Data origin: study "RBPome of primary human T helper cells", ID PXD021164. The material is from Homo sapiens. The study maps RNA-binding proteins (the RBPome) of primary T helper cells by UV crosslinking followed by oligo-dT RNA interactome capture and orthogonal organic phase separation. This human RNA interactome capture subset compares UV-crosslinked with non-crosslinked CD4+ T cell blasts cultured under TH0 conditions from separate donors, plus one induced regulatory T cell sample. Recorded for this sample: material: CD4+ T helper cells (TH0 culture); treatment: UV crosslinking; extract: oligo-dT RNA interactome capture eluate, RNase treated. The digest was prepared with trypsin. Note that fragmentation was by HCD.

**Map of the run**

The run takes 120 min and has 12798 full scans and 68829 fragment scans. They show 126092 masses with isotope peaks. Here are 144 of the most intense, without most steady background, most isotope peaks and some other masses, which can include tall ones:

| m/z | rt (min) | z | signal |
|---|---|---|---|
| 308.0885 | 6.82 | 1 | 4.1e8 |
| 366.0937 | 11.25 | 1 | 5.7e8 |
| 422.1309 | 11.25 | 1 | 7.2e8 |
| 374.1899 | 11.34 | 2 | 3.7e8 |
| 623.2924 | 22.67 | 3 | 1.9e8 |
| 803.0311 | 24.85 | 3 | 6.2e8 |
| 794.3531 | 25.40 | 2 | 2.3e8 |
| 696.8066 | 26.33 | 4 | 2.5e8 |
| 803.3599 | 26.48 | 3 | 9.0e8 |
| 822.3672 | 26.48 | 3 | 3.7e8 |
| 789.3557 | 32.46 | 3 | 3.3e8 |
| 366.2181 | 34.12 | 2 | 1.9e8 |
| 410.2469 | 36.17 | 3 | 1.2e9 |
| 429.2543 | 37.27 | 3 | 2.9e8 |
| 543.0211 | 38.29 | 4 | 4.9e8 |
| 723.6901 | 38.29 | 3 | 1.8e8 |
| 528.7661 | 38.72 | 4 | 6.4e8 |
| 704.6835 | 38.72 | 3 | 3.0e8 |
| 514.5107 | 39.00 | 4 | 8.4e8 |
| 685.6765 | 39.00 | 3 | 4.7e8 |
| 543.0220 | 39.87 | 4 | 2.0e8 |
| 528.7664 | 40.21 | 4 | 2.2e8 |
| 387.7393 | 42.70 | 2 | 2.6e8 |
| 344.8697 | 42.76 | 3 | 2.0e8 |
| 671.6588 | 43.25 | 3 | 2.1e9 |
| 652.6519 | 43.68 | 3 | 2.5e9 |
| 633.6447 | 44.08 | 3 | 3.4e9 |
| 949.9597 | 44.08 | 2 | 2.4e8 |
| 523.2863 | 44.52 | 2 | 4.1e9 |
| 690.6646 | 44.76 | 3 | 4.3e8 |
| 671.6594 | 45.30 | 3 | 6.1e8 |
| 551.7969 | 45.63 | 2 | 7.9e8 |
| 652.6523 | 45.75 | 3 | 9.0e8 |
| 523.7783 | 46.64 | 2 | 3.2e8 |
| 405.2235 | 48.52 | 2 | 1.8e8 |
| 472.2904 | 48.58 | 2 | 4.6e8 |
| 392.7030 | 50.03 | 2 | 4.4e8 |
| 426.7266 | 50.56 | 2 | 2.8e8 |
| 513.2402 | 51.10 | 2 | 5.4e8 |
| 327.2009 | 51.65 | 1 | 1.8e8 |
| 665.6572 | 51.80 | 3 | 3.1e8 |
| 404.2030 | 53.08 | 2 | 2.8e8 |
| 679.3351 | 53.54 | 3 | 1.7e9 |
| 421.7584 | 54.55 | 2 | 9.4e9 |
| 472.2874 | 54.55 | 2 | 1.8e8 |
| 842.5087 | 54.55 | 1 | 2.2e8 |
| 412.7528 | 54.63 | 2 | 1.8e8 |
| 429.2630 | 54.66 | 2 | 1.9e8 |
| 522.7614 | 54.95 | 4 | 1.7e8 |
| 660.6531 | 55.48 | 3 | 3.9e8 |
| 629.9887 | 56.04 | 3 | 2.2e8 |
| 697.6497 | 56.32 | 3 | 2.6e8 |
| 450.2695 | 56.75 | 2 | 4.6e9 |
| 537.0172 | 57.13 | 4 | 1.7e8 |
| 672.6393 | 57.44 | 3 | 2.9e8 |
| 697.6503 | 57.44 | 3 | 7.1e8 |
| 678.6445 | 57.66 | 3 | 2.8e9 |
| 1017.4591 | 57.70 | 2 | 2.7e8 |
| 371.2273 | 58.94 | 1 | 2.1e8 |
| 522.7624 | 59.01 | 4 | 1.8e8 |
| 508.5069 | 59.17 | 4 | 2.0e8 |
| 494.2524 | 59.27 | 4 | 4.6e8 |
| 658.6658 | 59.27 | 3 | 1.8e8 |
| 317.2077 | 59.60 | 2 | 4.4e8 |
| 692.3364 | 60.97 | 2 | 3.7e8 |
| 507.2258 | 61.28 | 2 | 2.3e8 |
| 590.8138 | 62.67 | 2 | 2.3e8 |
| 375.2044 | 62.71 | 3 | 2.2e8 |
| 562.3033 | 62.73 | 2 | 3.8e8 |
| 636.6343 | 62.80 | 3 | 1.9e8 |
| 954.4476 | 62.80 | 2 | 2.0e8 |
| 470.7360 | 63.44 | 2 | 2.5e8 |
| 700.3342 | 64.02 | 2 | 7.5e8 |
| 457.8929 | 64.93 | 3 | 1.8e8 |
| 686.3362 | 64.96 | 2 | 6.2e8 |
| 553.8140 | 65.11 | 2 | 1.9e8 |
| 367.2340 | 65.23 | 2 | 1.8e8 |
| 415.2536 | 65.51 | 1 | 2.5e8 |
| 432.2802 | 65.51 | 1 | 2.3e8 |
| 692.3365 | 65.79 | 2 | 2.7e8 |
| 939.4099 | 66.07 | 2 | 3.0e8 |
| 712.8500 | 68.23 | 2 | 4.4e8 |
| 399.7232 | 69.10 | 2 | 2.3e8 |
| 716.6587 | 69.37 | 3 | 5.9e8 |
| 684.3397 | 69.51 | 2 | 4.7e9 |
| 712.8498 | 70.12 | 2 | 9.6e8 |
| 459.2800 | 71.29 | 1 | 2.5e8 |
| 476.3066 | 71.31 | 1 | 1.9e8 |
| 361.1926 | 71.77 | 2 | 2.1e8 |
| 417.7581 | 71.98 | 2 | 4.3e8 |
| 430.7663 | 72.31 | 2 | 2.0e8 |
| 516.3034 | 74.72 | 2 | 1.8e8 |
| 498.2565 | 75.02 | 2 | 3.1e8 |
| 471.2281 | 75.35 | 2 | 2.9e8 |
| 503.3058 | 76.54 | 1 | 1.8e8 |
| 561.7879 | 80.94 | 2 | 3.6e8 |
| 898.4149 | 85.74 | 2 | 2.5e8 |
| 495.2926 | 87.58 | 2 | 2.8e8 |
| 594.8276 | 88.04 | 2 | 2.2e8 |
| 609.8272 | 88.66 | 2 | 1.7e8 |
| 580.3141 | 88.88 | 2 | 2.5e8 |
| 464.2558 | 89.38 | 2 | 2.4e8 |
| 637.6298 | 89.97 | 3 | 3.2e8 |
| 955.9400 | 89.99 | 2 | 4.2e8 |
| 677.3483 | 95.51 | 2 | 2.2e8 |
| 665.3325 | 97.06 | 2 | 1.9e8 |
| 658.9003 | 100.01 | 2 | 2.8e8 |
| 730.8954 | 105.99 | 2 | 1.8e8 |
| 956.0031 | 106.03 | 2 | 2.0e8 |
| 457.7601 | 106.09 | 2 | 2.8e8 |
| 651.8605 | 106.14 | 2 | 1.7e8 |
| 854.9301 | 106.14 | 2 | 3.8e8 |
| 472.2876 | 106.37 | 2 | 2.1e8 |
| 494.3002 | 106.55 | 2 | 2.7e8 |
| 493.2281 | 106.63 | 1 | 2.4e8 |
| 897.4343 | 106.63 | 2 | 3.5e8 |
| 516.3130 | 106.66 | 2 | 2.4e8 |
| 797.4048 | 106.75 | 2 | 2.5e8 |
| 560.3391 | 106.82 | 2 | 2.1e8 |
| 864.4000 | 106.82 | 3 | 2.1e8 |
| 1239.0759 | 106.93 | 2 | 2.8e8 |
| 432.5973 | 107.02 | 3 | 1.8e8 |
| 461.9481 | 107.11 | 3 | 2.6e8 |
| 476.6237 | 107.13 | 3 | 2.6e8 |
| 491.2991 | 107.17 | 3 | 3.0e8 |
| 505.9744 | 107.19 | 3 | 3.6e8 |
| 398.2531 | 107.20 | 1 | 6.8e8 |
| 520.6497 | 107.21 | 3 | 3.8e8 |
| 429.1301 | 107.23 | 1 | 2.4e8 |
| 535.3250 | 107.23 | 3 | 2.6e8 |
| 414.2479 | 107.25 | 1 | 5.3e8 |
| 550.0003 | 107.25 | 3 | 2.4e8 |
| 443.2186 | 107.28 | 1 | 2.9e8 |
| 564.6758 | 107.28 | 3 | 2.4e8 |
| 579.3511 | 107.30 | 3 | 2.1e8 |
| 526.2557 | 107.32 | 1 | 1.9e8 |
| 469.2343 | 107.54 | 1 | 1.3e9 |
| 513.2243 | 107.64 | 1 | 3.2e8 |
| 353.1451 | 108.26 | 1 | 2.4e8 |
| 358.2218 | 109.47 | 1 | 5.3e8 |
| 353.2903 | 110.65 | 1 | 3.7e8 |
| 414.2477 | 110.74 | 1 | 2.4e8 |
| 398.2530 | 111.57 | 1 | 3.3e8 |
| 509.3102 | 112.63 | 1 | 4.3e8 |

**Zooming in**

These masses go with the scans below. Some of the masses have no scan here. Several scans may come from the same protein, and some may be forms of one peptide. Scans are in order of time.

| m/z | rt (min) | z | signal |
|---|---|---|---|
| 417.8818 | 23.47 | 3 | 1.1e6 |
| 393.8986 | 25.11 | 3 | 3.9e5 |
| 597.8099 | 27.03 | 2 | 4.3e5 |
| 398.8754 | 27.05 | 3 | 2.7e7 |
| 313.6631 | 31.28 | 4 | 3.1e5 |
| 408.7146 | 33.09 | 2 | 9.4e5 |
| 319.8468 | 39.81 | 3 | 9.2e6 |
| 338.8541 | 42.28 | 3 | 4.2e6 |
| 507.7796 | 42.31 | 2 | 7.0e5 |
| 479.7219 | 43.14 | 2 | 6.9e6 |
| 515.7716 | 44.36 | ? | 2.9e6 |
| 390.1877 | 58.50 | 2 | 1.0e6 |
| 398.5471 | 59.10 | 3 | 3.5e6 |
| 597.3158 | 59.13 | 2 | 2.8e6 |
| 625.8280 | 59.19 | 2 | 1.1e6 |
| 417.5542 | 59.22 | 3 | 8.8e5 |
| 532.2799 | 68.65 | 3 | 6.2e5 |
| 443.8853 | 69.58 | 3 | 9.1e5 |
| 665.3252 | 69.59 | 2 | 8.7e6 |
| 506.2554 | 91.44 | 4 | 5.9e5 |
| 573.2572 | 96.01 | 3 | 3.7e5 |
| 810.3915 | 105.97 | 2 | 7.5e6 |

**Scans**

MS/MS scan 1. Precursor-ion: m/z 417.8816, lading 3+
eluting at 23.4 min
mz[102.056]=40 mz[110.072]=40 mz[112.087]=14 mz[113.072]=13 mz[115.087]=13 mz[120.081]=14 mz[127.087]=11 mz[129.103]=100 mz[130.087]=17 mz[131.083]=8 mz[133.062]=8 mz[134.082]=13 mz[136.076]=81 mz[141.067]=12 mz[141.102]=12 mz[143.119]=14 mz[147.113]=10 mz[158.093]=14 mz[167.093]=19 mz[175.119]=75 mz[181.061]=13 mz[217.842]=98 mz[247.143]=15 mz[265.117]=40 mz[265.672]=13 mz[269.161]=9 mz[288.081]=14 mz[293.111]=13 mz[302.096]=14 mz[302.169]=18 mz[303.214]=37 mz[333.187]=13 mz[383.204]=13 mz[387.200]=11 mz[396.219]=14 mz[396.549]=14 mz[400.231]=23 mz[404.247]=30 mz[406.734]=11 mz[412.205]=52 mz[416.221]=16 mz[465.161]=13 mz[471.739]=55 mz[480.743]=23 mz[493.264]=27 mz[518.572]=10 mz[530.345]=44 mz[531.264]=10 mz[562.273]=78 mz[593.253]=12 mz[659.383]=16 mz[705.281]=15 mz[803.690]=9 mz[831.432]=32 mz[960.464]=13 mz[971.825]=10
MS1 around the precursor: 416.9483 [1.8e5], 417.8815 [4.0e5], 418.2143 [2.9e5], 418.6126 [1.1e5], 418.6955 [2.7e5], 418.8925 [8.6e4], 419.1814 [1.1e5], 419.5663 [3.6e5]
Annotation:
  175.119 y1
  303.214 y2
  530.345 y4
  265.672 y4++
  659.383 y5
  831.432 y6
  416.221 y6++
  960.464 y7
  480.743 y7++
  562.273 y8++
  593.253 b4
  158.093 y1-NH3
  400.231 y3-NH3
  471.739 y7-H2O++
  705.281 b5-NH3
  412.205 p-NH3+++
  265.117 int. YE-CO
  293.111 int. YE
  302.096 int. ED[+57.0215]
  465.161 int. YED[+57.0215]
  102.056 imm. E
  112.087 imm. R-NH3
  136.076 imm. Y
Sequence: KYED[+57.0215]EINKR
Estimated probability: 90%

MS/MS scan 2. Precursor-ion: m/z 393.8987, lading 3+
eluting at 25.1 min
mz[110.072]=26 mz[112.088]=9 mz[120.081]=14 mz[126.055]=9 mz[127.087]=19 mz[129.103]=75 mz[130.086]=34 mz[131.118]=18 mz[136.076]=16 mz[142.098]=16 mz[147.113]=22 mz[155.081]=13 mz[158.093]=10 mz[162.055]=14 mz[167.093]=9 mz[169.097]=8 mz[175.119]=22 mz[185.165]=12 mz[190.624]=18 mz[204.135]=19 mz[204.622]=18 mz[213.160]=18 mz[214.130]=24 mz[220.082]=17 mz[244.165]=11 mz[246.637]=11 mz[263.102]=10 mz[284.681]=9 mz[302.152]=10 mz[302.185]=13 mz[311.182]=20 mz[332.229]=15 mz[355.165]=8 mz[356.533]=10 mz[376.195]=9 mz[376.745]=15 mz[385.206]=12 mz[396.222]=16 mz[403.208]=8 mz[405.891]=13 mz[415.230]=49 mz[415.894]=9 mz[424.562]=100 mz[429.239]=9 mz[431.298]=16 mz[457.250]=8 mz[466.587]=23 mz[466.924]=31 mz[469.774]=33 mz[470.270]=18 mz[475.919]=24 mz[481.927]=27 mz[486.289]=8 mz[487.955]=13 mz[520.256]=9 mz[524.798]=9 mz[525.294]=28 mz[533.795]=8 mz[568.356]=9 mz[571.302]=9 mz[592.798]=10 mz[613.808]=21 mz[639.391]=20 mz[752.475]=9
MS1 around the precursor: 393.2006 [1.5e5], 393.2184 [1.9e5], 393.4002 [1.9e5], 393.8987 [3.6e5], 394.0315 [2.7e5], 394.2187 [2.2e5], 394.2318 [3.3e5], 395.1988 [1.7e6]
Annotation:
  147.113 y1
  332.229 y2
  431.298 y3
  568.356 y4
  284.681 y4++
  639.391 y5
  752.475 y6
  376.745 y6++
  469.774 y8++
  533.795 y9++
  129.103 y1-H2O
  130.086 y1-NH3
  524.798 y9-H2O++
  525.294 y9-NH3++
  110.072 imm. H
Sequence: LQGEIAHVK[+57.0215]K
Estimated probability: 70%
Runners-up: another sequence or form (prob. 30%)

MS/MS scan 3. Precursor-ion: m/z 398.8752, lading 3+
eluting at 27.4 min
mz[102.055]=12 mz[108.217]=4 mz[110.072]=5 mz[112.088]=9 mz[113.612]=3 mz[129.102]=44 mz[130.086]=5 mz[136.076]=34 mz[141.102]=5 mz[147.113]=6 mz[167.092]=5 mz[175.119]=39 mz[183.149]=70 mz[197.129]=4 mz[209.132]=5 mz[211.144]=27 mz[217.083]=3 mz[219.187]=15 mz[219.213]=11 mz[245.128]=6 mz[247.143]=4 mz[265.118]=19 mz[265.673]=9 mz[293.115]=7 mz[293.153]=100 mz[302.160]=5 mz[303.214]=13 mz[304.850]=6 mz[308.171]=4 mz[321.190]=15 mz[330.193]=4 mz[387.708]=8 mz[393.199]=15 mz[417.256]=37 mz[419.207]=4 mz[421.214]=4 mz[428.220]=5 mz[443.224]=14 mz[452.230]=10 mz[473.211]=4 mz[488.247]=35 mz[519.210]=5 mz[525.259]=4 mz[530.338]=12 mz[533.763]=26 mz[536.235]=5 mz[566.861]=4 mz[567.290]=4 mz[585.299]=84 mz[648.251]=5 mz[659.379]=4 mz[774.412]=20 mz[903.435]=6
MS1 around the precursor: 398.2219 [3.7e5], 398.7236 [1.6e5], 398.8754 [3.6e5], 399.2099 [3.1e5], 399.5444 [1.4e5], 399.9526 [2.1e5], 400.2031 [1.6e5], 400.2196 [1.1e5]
Against scan 1, this peptide measures about 57.02 Da lighter. Recurring here: that scan's y1, y2, y4, y4++ and y5. Moved by the same mass, divided by the ion's charge: that scan's b4 to 536.235, y6 to 774.412, y6++ to 387.708, y7++ to 452.230, y8++ to 533.763.
Annotation:
  175.119 y1
  303.214 y2
  417.256 y3
  209.132 y3++
  530.338 y4
  265.673 y4++
  659.379 y5
  330.193 y5++
  774.412 y6
  387.708 y6++
  452.230 y7++
  533.763 y8++
  421.214 b3
  536.235 b4
  321.190 y5-H2O++
  443.224 y7-H2O++
  519.210 b4-NH3
  648.251 b5-NH3
  393.199 p-NH3+++
  102.055 imm. E
  112.088 imm. R-NH3
  136.076 imm. Y
Sequence: KYEDEINKR
Estimated probability: 99%

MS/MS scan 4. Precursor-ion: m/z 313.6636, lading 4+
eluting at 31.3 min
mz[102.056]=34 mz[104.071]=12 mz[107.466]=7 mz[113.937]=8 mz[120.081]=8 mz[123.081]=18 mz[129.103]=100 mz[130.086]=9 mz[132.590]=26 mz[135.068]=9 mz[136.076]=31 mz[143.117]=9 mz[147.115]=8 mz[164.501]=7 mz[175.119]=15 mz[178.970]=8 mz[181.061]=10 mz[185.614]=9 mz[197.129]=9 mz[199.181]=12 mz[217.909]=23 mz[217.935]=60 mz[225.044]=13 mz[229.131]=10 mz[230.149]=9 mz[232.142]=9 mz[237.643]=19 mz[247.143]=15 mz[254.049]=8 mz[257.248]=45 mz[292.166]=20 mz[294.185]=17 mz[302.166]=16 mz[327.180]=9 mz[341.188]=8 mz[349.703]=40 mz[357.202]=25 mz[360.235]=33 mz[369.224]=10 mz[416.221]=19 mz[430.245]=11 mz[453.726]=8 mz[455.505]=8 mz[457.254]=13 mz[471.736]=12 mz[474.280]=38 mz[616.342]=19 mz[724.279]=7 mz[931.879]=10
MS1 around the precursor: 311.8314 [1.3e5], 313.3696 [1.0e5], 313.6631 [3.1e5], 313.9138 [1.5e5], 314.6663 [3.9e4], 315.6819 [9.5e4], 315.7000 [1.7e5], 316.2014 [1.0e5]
Compared with scan 3, the neutral mass is about 57.02 Da heavier. Shared peaks include that scan's y1. Moved by the same mass, divided by the ion's charge: scan 3's y2 to 360.235, y3 to 474.280, y3++ to 237.643, y4++ to 294.185, y6++ to 416.221.
Annotation:
  175.119 y1
  360.235 y2
  474.280 y3
  237.643 y3++
  294.185 y4++
  416.221 y6++
  292.166 b2
  457.254 y3-NH3
  229.131 y3-NH3++
  349.703 y5-H2O++
  471.736 y7-H2O++
  102.056 imm. E
  136.076 imm. Y
Sequence: KYEDEINK[+57.0215]R
Estimated probability: 75%
Runners-up: another sequence or form (prob. 25%)

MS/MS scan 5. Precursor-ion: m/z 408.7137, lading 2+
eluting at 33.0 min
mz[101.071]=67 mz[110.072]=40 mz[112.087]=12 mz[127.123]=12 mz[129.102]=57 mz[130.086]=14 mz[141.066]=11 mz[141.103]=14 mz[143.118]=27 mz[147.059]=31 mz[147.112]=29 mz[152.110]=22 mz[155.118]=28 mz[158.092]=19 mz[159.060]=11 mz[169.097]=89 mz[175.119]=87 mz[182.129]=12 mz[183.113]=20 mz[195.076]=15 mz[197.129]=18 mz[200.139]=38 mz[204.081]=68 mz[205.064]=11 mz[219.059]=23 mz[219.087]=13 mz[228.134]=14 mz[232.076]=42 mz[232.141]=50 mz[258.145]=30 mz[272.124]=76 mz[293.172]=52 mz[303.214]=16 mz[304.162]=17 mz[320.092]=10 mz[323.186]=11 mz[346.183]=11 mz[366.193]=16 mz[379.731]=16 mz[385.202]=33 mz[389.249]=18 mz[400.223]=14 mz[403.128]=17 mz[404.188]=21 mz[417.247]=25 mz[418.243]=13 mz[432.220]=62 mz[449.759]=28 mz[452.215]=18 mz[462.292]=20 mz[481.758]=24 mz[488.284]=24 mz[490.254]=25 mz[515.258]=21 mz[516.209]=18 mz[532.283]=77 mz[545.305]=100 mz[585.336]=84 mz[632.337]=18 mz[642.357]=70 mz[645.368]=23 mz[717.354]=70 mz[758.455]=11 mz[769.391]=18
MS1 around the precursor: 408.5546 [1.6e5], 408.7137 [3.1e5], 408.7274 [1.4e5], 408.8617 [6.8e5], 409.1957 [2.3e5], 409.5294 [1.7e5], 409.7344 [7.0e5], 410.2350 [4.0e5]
Annotation:
  175.119 y1
  232.141 y2
  432.220 y4
  545.305 y5
  717.354 y6
  272.124 b2
  158.092 y1-NH3
  112.087 imm. R-NH3
Sequence: VD[+57.0215]IAEGR
Estimated probability: 85%
Runners-up: another sequence or form (prob. 15%)

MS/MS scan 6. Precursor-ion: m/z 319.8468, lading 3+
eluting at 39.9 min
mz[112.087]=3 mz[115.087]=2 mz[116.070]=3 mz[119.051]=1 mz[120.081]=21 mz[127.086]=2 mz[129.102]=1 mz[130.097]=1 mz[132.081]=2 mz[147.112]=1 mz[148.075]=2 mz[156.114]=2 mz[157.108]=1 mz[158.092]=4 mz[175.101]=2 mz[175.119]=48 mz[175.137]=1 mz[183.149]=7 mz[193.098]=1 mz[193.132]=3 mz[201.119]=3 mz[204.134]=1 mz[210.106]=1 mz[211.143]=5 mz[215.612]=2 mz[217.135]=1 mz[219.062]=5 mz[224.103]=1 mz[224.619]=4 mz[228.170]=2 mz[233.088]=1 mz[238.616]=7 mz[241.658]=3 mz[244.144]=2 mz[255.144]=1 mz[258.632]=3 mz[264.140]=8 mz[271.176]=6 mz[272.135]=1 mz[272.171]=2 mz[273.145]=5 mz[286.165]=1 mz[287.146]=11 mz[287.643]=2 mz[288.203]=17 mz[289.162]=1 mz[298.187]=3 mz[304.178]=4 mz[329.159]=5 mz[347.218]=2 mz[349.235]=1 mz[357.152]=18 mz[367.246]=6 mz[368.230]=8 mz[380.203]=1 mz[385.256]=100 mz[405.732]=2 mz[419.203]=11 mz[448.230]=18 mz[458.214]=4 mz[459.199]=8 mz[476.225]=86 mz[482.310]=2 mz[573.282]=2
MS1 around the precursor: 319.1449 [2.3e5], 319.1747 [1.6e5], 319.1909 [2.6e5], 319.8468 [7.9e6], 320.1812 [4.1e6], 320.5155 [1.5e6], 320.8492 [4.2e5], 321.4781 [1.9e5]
Annotation:
  175.119 y1
  288.203 y2
  385.256 y3
  193.132 y3++
  482.310 y4
  241.658 y4++
  405.732 y7++
  304.178 b2
  419.203 b3
  210.106 b3++
  476.225 b4
  238.616 b4++
  573.282 b5
  287.146 b5++
  157.108 y1-H2O
  158.092 y1-NH3
  271.176 y2-NH3
  367.246 y3-H2O
  368.230 y3-NH3
  286.165 b2-H2O
  458.214 b4-H2O
  459.199 b4-NH3
  448.230 a4
  183.149 int. PL-CO
  211.143 int. PL
  272.135 int. RD
  329.159 int. RDG
  112.087 imm. R-NH3
  120.081 imm. F
Sequence: FRDGPPLR
Estimated probability: 99%

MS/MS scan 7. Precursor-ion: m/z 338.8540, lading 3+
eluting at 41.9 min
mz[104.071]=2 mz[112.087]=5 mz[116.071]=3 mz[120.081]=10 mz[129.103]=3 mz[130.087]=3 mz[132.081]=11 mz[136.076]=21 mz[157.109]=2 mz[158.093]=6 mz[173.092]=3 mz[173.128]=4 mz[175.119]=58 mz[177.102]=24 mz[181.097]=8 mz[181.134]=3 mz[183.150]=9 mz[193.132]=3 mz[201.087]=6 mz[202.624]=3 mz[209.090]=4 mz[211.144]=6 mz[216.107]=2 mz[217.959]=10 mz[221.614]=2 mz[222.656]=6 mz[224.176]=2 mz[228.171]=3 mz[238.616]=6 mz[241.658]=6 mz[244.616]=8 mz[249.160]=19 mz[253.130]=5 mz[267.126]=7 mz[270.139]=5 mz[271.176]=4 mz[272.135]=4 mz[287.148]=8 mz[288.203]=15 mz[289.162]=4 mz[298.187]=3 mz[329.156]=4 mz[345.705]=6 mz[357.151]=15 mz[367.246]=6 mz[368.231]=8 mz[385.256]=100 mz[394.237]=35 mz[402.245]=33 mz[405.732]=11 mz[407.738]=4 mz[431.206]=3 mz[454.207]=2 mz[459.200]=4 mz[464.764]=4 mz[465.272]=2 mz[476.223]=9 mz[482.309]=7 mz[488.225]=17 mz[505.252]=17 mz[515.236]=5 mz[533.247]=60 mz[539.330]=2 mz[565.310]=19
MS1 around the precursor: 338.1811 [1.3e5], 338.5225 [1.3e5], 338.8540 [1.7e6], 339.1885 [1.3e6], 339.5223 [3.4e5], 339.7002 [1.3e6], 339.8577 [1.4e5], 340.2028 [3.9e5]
Relative to scan 6, the neutral mass is about 57.02 Da heavier. Recurring here: scan 6's y1, y2, y3, y3++, y4, y4++ and y7++. Shifted by that mass, divided by the ion's charge: that scan's b3 to 476.223, b3++ to 238.616, b4 to 533.247, b4++ to 267.126.
Annotation:
  175.119 y1
  288.203 y2
  385.256 y3
  193.132 y3++
  482.309 y4
  241.658 y4++
  539.330 y5
  405.732 y7++
  476.223 b3
  238.616 b3++
  533.247 b4
  267.126 b4++
  157.109 y1-H2O
  158.093 y1-NH3
  271.176 y2-NH3
  367.246 y3-H2O
  368.231 y3-NH3
  459.200 b3-NH3
  515.236 b4-H2O
  177.102 a1
  505.252 a4
  183.150 int. PL-CO
  211.144 int. PL
  272.135 int. RD
  329.156 int. RDG
  112.087 imm. R-NH3
  120.081 imm. F
Sequence: [+57.0215]-FRDGPPLR
Estimated probability: 90%

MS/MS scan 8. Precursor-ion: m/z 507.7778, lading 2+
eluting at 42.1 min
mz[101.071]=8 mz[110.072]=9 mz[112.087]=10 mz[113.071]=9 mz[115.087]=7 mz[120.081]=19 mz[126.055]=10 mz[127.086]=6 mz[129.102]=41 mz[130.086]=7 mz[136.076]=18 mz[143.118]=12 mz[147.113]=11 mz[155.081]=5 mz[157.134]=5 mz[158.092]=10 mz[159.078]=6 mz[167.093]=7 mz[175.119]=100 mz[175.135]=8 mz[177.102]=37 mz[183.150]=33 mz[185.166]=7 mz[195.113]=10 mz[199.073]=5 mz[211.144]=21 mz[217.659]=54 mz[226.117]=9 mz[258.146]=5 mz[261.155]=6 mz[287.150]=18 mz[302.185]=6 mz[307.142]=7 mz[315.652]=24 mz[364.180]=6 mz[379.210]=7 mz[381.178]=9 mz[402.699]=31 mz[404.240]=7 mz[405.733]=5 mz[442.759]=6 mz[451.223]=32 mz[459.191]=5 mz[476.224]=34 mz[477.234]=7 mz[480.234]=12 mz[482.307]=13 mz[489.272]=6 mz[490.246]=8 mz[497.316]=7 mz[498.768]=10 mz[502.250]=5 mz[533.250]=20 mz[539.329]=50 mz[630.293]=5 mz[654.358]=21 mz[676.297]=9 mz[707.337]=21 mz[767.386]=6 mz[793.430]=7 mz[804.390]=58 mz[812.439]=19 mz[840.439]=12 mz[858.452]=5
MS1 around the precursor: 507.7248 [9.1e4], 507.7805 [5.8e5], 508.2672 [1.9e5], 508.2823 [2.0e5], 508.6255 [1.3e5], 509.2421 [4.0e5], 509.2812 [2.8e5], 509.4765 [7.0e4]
Same neutral mass as scan 7, in a different charge state and at about the same time. Shared peaks include scan 7's b3, b4, y1, y4, y5 and y7++.
Annotation:
  175.119 y1
  482.307 y4
  539.329 y5
  654.358 y6
  405.733 y7++
  476.224 b3
  533.250 b4
  630.293 b5
  315.652 b5++
  364.180 b6++
  840.439 b7
  158.092 y1-NH3
  793.430 y7-NH3
  459.191 b3-NH3
  307.142 b5-NH3++
  177.102 a1
  812.439 a7
  498.768 p-H2O++
  112.087 imm. R-NH3
  120.081 imm. F
Sequence: [+57.0215]-FRDGPPLR
Estimated probability: 80%
Runners-up: another sequence or form (prob. 20%)

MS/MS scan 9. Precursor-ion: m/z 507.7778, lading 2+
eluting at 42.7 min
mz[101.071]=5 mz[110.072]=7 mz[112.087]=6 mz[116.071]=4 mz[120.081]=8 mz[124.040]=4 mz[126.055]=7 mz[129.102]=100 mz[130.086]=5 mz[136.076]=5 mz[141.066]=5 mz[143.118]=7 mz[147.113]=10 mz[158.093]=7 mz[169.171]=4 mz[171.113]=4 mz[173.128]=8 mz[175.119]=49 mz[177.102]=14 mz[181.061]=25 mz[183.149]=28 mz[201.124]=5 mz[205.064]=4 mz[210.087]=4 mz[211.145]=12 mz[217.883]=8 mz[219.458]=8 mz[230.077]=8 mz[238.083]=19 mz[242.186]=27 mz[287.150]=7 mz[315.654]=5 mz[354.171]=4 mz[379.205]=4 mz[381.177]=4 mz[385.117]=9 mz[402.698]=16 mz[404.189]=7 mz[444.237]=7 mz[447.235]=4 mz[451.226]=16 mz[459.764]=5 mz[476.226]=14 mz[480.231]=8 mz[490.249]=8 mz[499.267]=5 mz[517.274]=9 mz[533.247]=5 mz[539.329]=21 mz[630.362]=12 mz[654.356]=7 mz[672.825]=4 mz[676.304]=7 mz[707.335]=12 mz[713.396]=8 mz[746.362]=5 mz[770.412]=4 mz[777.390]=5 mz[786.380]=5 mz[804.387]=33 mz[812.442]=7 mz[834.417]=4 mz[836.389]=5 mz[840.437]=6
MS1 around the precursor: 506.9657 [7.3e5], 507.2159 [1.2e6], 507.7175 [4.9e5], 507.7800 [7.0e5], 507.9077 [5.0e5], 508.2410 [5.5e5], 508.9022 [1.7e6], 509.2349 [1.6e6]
Annotation:
  175.119 y1
  539.329 y5
  476.226 b3
  533.247 b4
  315.654 b5++
  840.437 b7
  158.093 y1-NH3
  287.150 b2-NH3
  812.442 a7
  499.267 p-NH3++
  112.087 imm. R-NH3
  120.081 imm. F
Sequence: FRD[+57.0215]GPPLR
Estimated probability: 35%
Runners-up: [+57.0215]-FRDGPPLR (prob. 30%); another sequence or form (prob. 35%)

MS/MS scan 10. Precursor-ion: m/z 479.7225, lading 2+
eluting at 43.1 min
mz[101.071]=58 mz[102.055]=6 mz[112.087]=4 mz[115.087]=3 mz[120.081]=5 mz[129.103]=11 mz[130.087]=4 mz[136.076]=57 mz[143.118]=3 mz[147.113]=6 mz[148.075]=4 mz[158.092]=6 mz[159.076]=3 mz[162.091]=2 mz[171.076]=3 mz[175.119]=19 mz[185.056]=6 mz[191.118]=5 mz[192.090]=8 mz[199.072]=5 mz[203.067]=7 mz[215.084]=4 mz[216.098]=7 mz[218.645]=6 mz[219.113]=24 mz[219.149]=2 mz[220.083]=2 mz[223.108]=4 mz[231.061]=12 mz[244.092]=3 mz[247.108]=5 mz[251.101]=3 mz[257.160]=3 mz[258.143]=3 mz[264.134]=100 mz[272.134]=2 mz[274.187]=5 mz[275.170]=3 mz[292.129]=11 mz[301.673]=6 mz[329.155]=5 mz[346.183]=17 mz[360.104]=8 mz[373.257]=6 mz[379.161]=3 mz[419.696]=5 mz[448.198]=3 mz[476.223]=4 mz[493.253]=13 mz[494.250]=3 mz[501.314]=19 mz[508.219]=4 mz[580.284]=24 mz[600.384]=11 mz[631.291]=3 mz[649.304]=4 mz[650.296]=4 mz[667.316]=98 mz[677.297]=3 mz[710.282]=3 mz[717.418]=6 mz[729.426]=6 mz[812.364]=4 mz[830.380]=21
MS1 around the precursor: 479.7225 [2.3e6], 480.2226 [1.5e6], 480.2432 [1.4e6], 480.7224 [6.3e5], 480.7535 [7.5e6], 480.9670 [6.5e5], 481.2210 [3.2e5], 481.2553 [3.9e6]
Annotation:
  175.119 y1
  346.183 y4
  493.253 y5
  580.284 y6
  667.316 y7
  830.380 y8
  292.129 b2
  379.161 b3
  158.092 y1-NH3
  272.134 y3-NH3
  329.155 y4-NH3
  476.223 y5-NH3
  649.304 y7-H2O
  812.364 y8-H2O
  101.071 a1
  264.134 a2
  223.108 int. YS-CO
  251.101 int. YS
  112.087 imm. R-NH3
  120.081 imm. F
  136.076 imm. Y
Sequence: [+57.0215]-AYSSFGGGR
Estimated probability: 85%
Runners-up: another sequence or form (prob. 15%)

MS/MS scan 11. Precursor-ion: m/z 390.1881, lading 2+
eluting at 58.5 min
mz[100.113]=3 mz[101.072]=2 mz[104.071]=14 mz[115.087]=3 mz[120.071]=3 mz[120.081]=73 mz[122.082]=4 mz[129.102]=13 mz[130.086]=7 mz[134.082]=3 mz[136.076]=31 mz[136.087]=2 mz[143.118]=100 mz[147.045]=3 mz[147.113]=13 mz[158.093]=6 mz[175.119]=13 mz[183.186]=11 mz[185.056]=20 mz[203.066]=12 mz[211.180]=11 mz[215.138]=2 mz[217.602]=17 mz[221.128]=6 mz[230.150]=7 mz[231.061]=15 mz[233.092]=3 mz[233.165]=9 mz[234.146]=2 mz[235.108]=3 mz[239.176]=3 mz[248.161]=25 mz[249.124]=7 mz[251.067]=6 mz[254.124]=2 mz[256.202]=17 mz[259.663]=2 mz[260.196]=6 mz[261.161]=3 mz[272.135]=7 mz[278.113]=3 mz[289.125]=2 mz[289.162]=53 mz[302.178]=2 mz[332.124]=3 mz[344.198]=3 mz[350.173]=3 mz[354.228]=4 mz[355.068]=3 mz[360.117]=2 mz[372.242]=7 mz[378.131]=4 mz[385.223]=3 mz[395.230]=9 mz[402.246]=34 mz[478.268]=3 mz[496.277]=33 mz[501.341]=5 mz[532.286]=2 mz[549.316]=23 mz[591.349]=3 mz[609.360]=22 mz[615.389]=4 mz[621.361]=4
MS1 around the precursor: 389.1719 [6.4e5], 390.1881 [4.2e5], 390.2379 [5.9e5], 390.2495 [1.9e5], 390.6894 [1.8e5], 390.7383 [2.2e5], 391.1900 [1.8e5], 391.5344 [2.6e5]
Annotation:
  175.119 y1
  289.162 y3
  402.246 y4
  549.316 y5
  231.061 b2
  378.131 b3
  158.093 y1-NH3
  272.135 y3-NH3
  385.223 y4-NH3
  532.286 y5-NH3
  360.117 b3-H2O
  203.066 a2
  120.081 imm. F
Sequence: DDFLGGR
Estimated probability: 85%
Runners-up: another sequence or form (prob. 15%)

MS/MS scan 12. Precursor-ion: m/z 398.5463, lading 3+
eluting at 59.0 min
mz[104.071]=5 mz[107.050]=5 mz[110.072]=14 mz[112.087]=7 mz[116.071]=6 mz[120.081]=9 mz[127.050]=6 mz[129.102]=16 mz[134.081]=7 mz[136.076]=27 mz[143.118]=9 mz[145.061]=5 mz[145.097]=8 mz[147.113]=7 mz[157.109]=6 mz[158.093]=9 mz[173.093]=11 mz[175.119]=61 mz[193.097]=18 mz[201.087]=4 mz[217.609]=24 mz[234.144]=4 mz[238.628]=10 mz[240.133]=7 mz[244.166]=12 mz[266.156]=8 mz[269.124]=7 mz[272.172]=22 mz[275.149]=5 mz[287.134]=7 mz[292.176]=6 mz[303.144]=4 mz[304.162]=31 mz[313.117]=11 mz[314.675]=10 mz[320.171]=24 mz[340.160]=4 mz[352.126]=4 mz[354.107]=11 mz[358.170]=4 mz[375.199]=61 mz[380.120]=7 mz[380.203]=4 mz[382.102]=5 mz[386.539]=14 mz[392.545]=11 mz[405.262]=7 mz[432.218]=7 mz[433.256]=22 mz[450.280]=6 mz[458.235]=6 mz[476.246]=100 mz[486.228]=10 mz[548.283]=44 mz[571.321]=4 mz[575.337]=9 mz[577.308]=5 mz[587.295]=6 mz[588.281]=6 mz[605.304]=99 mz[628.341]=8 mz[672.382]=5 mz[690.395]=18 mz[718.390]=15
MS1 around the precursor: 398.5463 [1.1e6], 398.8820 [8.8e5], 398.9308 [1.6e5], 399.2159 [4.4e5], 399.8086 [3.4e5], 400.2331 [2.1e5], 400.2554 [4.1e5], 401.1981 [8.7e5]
Annotation:
  175.119 y1
  304.162 y2
  375.199 y3
  476.246 y4
  238.628 y4++
  320.171 b2
  433.256 b3
  548.283 b4
  605.304 b5
  718.390 b6
  157.109 y1-H2O
  158.093 y1-NH3
  287.134 y2-NH3
  358.170 y3-NH3
  458.235 y4-H2O
  571.321 y5-H2O
  628.341 y6-H2O
  314.675 y6-H2O++
  303.144 b2-NH3
  587.295 b5-H2O
  588.281 b5-NH3
  292.176 a2
  405.262 a3
  577.308 a5
  690.395 a6
  392.545 p-H2O+++
  145.097 int. TA-CO
  173.093 int. TA
  201.087 int. AE
  112.087 imm. R-NH3
  136.076 imm. Y
Sequence: RYLDGLTAER
Estimated probability: 99%

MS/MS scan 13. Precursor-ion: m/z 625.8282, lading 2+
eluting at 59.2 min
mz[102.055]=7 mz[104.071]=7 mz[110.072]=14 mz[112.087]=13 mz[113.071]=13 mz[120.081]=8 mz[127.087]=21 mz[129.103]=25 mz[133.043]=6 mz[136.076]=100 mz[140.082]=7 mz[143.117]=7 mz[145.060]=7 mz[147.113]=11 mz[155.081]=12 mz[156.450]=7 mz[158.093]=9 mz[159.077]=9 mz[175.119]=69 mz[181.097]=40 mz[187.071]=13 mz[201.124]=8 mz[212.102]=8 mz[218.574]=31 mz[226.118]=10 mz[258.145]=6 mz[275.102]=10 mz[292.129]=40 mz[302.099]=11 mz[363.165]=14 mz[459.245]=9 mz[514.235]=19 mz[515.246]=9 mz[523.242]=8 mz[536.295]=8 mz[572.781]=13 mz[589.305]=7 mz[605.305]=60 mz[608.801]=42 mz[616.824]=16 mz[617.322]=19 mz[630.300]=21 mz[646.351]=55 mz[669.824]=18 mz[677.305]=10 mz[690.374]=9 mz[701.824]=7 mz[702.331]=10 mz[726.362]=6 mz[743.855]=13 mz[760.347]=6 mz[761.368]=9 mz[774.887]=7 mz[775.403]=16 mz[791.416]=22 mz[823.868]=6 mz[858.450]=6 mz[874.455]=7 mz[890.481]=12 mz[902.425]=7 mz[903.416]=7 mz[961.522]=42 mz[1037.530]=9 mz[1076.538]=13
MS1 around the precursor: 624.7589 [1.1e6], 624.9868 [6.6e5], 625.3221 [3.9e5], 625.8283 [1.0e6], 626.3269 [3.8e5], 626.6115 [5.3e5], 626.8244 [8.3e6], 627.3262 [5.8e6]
Relative to scan 12, the neutral mass is about 57.02 Da heavier. The peaks in common include scan 12's y1. Shifted by that mass: scan 12's b4 to 605.305, b6 to 775.403.
Annotation:
  175.119 y1
  646.351 y6
  761.368 y7
  874.455 y8
  1037.530 y9
  605.305 b4
  775.403 b6
  1076.538 b9
  158.093 y1-NH3
  858.450 b7-H2O
  616.824 p-H2O++
  617.322 p-NH3++
  102.055 imm. E
  112.087 imm. R-NH3
  136.076 imm. Y
Sequence: [+57.0215]-RYLDGLTAER
Estimated probability: 75%
Runners-up: another sequence or form (prob. 25%)

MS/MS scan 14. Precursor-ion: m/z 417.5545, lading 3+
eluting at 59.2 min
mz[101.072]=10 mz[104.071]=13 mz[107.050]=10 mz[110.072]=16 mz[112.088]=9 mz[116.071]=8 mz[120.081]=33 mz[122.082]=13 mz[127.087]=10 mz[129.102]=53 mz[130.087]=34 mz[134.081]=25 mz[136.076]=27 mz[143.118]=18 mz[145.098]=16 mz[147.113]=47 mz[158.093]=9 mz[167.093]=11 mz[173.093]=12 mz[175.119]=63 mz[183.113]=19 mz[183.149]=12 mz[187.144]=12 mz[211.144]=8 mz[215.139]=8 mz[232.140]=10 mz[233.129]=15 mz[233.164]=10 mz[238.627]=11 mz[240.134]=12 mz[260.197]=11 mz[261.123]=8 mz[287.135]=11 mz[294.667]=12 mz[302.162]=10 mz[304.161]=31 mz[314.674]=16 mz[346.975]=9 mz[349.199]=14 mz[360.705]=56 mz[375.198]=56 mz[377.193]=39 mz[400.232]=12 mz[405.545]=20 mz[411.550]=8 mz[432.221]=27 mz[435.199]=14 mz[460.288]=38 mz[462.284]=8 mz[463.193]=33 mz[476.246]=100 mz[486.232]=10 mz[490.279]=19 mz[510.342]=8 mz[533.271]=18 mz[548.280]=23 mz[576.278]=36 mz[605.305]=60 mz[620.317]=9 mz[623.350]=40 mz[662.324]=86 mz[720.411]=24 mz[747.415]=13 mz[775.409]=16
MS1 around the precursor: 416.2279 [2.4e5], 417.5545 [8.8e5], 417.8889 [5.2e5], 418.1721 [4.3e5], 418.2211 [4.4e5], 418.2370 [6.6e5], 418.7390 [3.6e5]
Relative to scan 12, this peptide measures about 57.02 Da heavier. The peaks in common include that scan's y1, y2, y3, y4 and y4++. Shifted by that mass: scan 12's b2 to 377.193, b3 to 490.279, b4 to 605.305, b5 to 662.324, b6 to 775.409.
Annotation:
  175.119 y1
  304.161 y2
  375.198 y3
  476.246 y4
  238.627 y4++
  377.193 b2
  490.279 b3
  605.305 b4
  662.324 b5
  775.409 b6
  158.093 y1-NH3
  287.135 y2-NH3
  314.674 y6-H2O++
  349.199 a2
  462.284 a3
  747.415 a6
  411.550 p-H2O+++
  112.088 imm. R-NH3
  136.076 imm. Y
Sequence: [+57.0215]-RYLDGLTAER
Estimated probability: 55%
Runners-up: another sequence or form (prob. 45%)

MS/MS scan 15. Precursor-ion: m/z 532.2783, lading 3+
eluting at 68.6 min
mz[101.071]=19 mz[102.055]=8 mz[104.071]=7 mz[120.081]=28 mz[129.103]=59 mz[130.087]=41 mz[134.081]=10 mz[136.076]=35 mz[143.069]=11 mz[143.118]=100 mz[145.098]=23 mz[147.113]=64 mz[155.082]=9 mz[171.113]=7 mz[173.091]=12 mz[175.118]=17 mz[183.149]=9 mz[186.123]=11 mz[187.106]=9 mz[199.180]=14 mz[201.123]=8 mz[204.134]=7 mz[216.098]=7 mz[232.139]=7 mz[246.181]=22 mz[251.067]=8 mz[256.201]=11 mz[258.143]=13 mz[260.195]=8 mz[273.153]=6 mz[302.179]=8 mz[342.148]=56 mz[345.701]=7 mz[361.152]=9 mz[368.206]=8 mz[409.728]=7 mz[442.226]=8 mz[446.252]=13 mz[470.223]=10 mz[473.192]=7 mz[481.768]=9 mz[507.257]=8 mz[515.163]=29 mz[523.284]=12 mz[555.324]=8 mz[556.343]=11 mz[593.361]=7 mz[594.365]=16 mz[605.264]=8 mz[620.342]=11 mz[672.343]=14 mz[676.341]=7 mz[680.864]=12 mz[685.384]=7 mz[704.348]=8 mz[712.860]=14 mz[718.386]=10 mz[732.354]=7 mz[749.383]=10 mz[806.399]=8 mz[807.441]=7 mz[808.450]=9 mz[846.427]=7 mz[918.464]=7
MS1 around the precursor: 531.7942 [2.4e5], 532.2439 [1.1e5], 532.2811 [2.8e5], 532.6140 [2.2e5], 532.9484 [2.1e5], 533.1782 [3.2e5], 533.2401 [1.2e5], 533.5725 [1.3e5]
Annotation:
  147.113 y1
  246.181 y2
  507.257 y4
  620.342 y5
  749.383 y6
  712.860 y11++
  171.113 b1
  555.324 b4
  718.386 b5
  129.103 y1-H2O
  130.087 y1-NH3
  556.343 y5-CH4SO
  685.384 y6-CH4SO
  732.354 y6-NH3
  680.864 y11-CH4SO++
  704.348 y11-NH3++
  143.118 a1
  256.201 a2
  361.152 int. M[+15.9949]NV
  101.071 imm. Q
  102.055 imm. E
  136.076 imm. Y
Sequence: [+57.0215]-LLRDYQELM[+15.9949]NVK
Estimated probability: 90%

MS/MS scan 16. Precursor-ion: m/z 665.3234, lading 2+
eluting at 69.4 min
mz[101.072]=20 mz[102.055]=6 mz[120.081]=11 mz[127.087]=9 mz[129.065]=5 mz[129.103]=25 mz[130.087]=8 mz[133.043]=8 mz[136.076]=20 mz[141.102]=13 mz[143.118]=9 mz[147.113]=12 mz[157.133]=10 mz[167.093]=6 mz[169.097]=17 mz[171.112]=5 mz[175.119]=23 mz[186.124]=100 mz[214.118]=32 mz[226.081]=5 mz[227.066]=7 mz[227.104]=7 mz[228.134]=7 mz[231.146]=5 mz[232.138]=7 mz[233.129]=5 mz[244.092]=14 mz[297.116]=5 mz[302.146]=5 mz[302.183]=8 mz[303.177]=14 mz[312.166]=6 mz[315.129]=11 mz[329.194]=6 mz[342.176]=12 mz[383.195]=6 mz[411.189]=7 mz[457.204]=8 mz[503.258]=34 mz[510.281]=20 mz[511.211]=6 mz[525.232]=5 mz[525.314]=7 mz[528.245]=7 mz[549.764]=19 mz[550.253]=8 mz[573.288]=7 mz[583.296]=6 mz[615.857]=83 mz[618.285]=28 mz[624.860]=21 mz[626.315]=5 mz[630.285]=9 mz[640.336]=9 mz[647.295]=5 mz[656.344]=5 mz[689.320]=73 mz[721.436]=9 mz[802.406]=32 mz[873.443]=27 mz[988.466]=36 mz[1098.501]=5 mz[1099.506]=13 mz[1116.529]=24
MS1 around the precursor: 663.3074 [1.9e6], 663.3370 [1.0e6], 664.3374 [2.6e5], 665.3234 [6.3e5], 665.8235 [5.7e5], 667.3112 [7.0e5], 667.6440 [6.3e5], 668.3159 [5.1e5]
Annotation:
  175.119 y1
  303.177 y2
  503.258 y4
  618.285 y5
  689.320 y6
  802.406 y7
  873.443 y8
  988.466 y9
  1116.529 y10
  214.118 b2
  342.176 b3
  457.204 b4
  528.245 b5
  1099.506 y10-NH3
  549.764 y10-H2O++
  550.253 y10-NH3++
  511.211 b5-NH3
  186.124 a2
  228.134 int. VQ
  244.092 int. QD
  315.129 int. QDA
  101.072 imm. Q
  102.055 imm. E
Sequence: NVQDAIADAEQR
Estimated probability: 99%

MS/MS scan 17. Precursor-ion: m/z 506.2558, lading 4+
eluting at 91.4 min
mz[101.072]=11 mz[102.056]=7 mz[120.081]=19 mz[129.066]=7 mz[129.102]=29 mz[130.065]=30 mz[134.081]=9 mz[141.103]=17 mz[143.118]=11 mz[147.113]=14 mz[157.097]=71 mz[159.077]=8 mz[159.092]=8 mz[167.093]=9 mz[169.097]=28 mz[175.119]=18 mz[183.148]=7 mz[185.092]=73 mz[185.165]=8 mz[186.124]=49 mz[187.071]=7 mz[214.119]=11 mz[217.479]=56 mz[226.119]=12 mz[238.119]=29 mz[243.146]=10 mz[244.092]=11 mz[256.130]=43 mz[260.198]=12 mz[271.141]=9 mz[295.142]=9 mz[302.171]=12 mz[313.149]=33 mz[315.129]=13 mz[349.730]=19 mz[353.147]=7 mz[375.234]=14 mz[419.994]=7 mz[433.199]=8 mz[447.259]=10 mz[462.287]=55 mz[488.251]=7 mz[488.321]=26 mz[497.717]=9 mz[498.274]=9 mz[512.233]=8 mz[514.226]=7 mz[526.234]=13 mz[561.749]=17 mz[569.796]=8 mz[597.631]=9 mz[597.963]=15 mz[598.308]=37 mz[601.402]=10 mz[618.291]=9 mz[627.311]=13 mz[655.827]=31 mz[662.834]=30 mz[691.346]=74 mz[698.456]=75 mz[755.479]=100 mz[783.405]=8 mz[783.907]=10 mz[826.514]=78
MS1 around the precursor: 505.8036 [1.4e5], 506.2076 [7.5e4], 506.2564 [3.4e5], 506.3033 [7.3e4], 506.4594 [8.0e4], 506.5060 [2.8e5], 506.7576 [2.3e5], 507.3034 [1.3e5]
Annotation:
  147.113 y1
  260.198 y2
  498.274 y8++
  598.308 y10++
  655.827 y11++
  691.346 y12++
  783.405 y14++
  214.119 b2
  129.102 y1-H2O
  186.124 a2
  101.072 imm. Q
  102.056 imm. E
  783.907 y14++ iso1
Sequence: NVQDAIADAEQRGEH[+57.0215]ALK
Estimated probability: 25%
Runners-up: NVQDAIADAEQRGE[+57.0215]HALK (prob. 10%); another sequence or form (prob. 65%)

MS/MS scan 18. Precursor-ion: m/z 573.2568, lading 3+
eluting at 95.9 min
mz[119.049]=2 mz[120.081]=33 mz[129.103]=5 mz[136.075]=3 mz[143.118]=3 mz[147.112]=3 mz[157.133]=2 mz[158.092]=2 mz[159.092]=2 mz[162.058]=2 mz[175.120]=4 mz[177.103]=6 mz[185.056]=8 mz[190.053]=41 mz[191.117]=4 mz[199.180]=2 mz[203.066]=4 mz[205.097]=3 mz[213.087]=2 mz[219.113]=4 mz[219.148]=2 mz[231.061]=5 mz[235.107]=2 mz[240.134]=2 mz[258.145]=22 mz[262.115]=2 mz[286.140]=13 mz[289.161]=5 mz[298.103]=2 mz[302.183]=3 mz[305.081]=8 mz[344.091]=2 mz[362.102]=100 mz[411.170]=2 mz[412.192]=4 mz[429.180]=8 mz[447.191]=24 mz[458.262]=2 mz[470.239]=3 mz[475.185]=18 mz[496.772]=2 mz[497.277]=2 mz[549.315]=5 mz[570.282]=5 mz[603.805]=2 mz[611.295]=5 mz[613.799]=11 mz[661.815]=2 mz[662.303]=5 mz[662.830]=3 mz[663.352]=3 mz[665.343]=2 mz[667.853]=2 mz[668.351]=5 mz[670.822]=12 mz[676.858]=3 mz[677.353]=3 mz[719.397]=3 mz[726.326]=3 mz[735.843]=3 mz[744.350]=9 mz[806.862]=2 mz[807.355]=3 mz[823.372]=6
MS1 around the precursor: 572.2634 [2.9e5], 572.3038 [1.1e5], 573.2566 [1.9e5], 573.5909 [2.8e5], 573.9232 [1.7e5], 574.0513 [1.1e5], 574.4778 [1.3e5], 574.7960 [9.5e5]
Compared with scan 11, the neutral mass is about 938.39 Da heavier. Shared peaks include that scan's b2, y1, y3 and y5.
Annotation:
  175.120 y1
  289.161 y3
  549.315 y5
  570.282 y10++
  613.799 y11++
  670.822 y12++
  744.350 y13++
  231.061 b2
  158.092 y1-NH3
  661.815 y12-H2O++
  662.303 y12-NH3++
  735.843 y13-NH3++
  203.066 a2
  120.081 imm. F
Sequence: DDFNSGFRDDFLGGR
Estimated probability: 99%

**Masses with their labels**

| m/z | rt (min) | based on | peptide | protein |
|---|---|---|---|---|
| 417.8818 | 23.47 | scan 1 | KYED[+57.0215]EINKR | KRT2 (or a close relative), a contaminant |
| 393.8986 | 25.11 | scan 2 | LQGEIAHVK[+57.0215]K (uncertain) | KRT2 (or a close relative), a contaminant, if the peptide is right |
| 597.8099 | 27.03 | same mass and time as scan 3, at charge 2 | KYEDEINKR | KRT2 (or a close relative), a contaminant |
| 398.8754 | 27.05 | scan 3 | KYEDEINKR | KRT2 (or a close relative), a contaminant |
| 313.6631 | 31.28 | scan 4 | KYEDEINK[+57.0215]R (uncertain) | KRT2 (or a close relative), a contaminant, if the peptide is right |
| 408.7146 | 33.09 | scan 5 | VD[+57.0215]IAEGR | EIF4H |
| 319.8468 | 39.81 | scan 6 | FRDGPPLR | EIF4H |
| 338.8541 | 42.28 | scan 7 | [+57.0215]-FRDGPPLR | EIF4H |
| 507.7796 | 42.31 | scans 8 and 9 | [+57.0215]-FRDGPPLR (uncertain) | EIF4H, if the peptide is right |
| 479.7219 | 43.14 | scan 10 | [+57.0215]-AYSSFGGGR | EIF4H |
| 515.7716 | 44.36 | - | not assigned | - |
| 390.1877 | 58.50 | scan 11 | DDFLGGR | EIF4H |
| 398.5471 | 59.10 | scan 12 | RYLDGLTAER | KRT2 (or a close relative), a contaminant |
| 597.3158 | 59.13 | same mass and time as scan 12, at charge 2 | RYLDGLTAER | KRT2 (or a close relative), a contaminant |
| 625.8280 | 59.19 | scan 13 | [+57.0215]-RYLDGLTAER (uncertain) | KRT2 (or a close relative), a contaminant, if the peptide is right |
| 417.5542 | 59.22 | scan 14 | [+57.0215]-RYLDGLTAER (uncertain) | KRT2 (or a close relative), a contaminant, if the peptide is right |
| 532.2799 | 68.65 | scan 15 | [+57.0215]-LLRDYQELM[+15.9949]NVK | KRT2 (or a close relative), a contaminant |
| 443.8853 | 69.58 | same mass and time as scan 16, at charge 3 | NVQDAIADAEQR | KRT2 (or a close relative), a contaminant |
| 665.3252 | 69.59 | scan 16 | NVQDAIADAEQR | KRT2 (or a close relative), a contaminant |
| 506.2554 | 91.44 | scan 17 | NVQDAIADAEQRGEH[+57.0215]ALK (only a guess) | KRT2 (or a close relative), a contaminant, if the peptide is right |
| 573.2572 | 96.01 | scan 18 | DDFNSGFRDDFLGGR | EIF4H |
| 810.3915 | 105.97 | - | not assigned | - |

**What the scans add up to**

- Scans 1, 3, 12, 15 and 16: 4 peptides of Keratin, type II cytoskeletal 2 epidermal (KRT2, P35908), a common contaminant. These scans cover residues 238-247, 267-275, 419-430 and 459-470 of its 639 residues. 2 of the peptides could also come from a close relative. Scans 2, 4, 13, 14 and 17 may belong here too.
- Scans 5, 6, 7, 10, 11 and 18: 5 peptides of Eukaryotic translation initiation factor 4H (EIF4H, Q15056). These scans cover residues 11-19, 113-119, 152-166 and 184-191 of its 248 residues. Scans 8 and 9 may belong here too.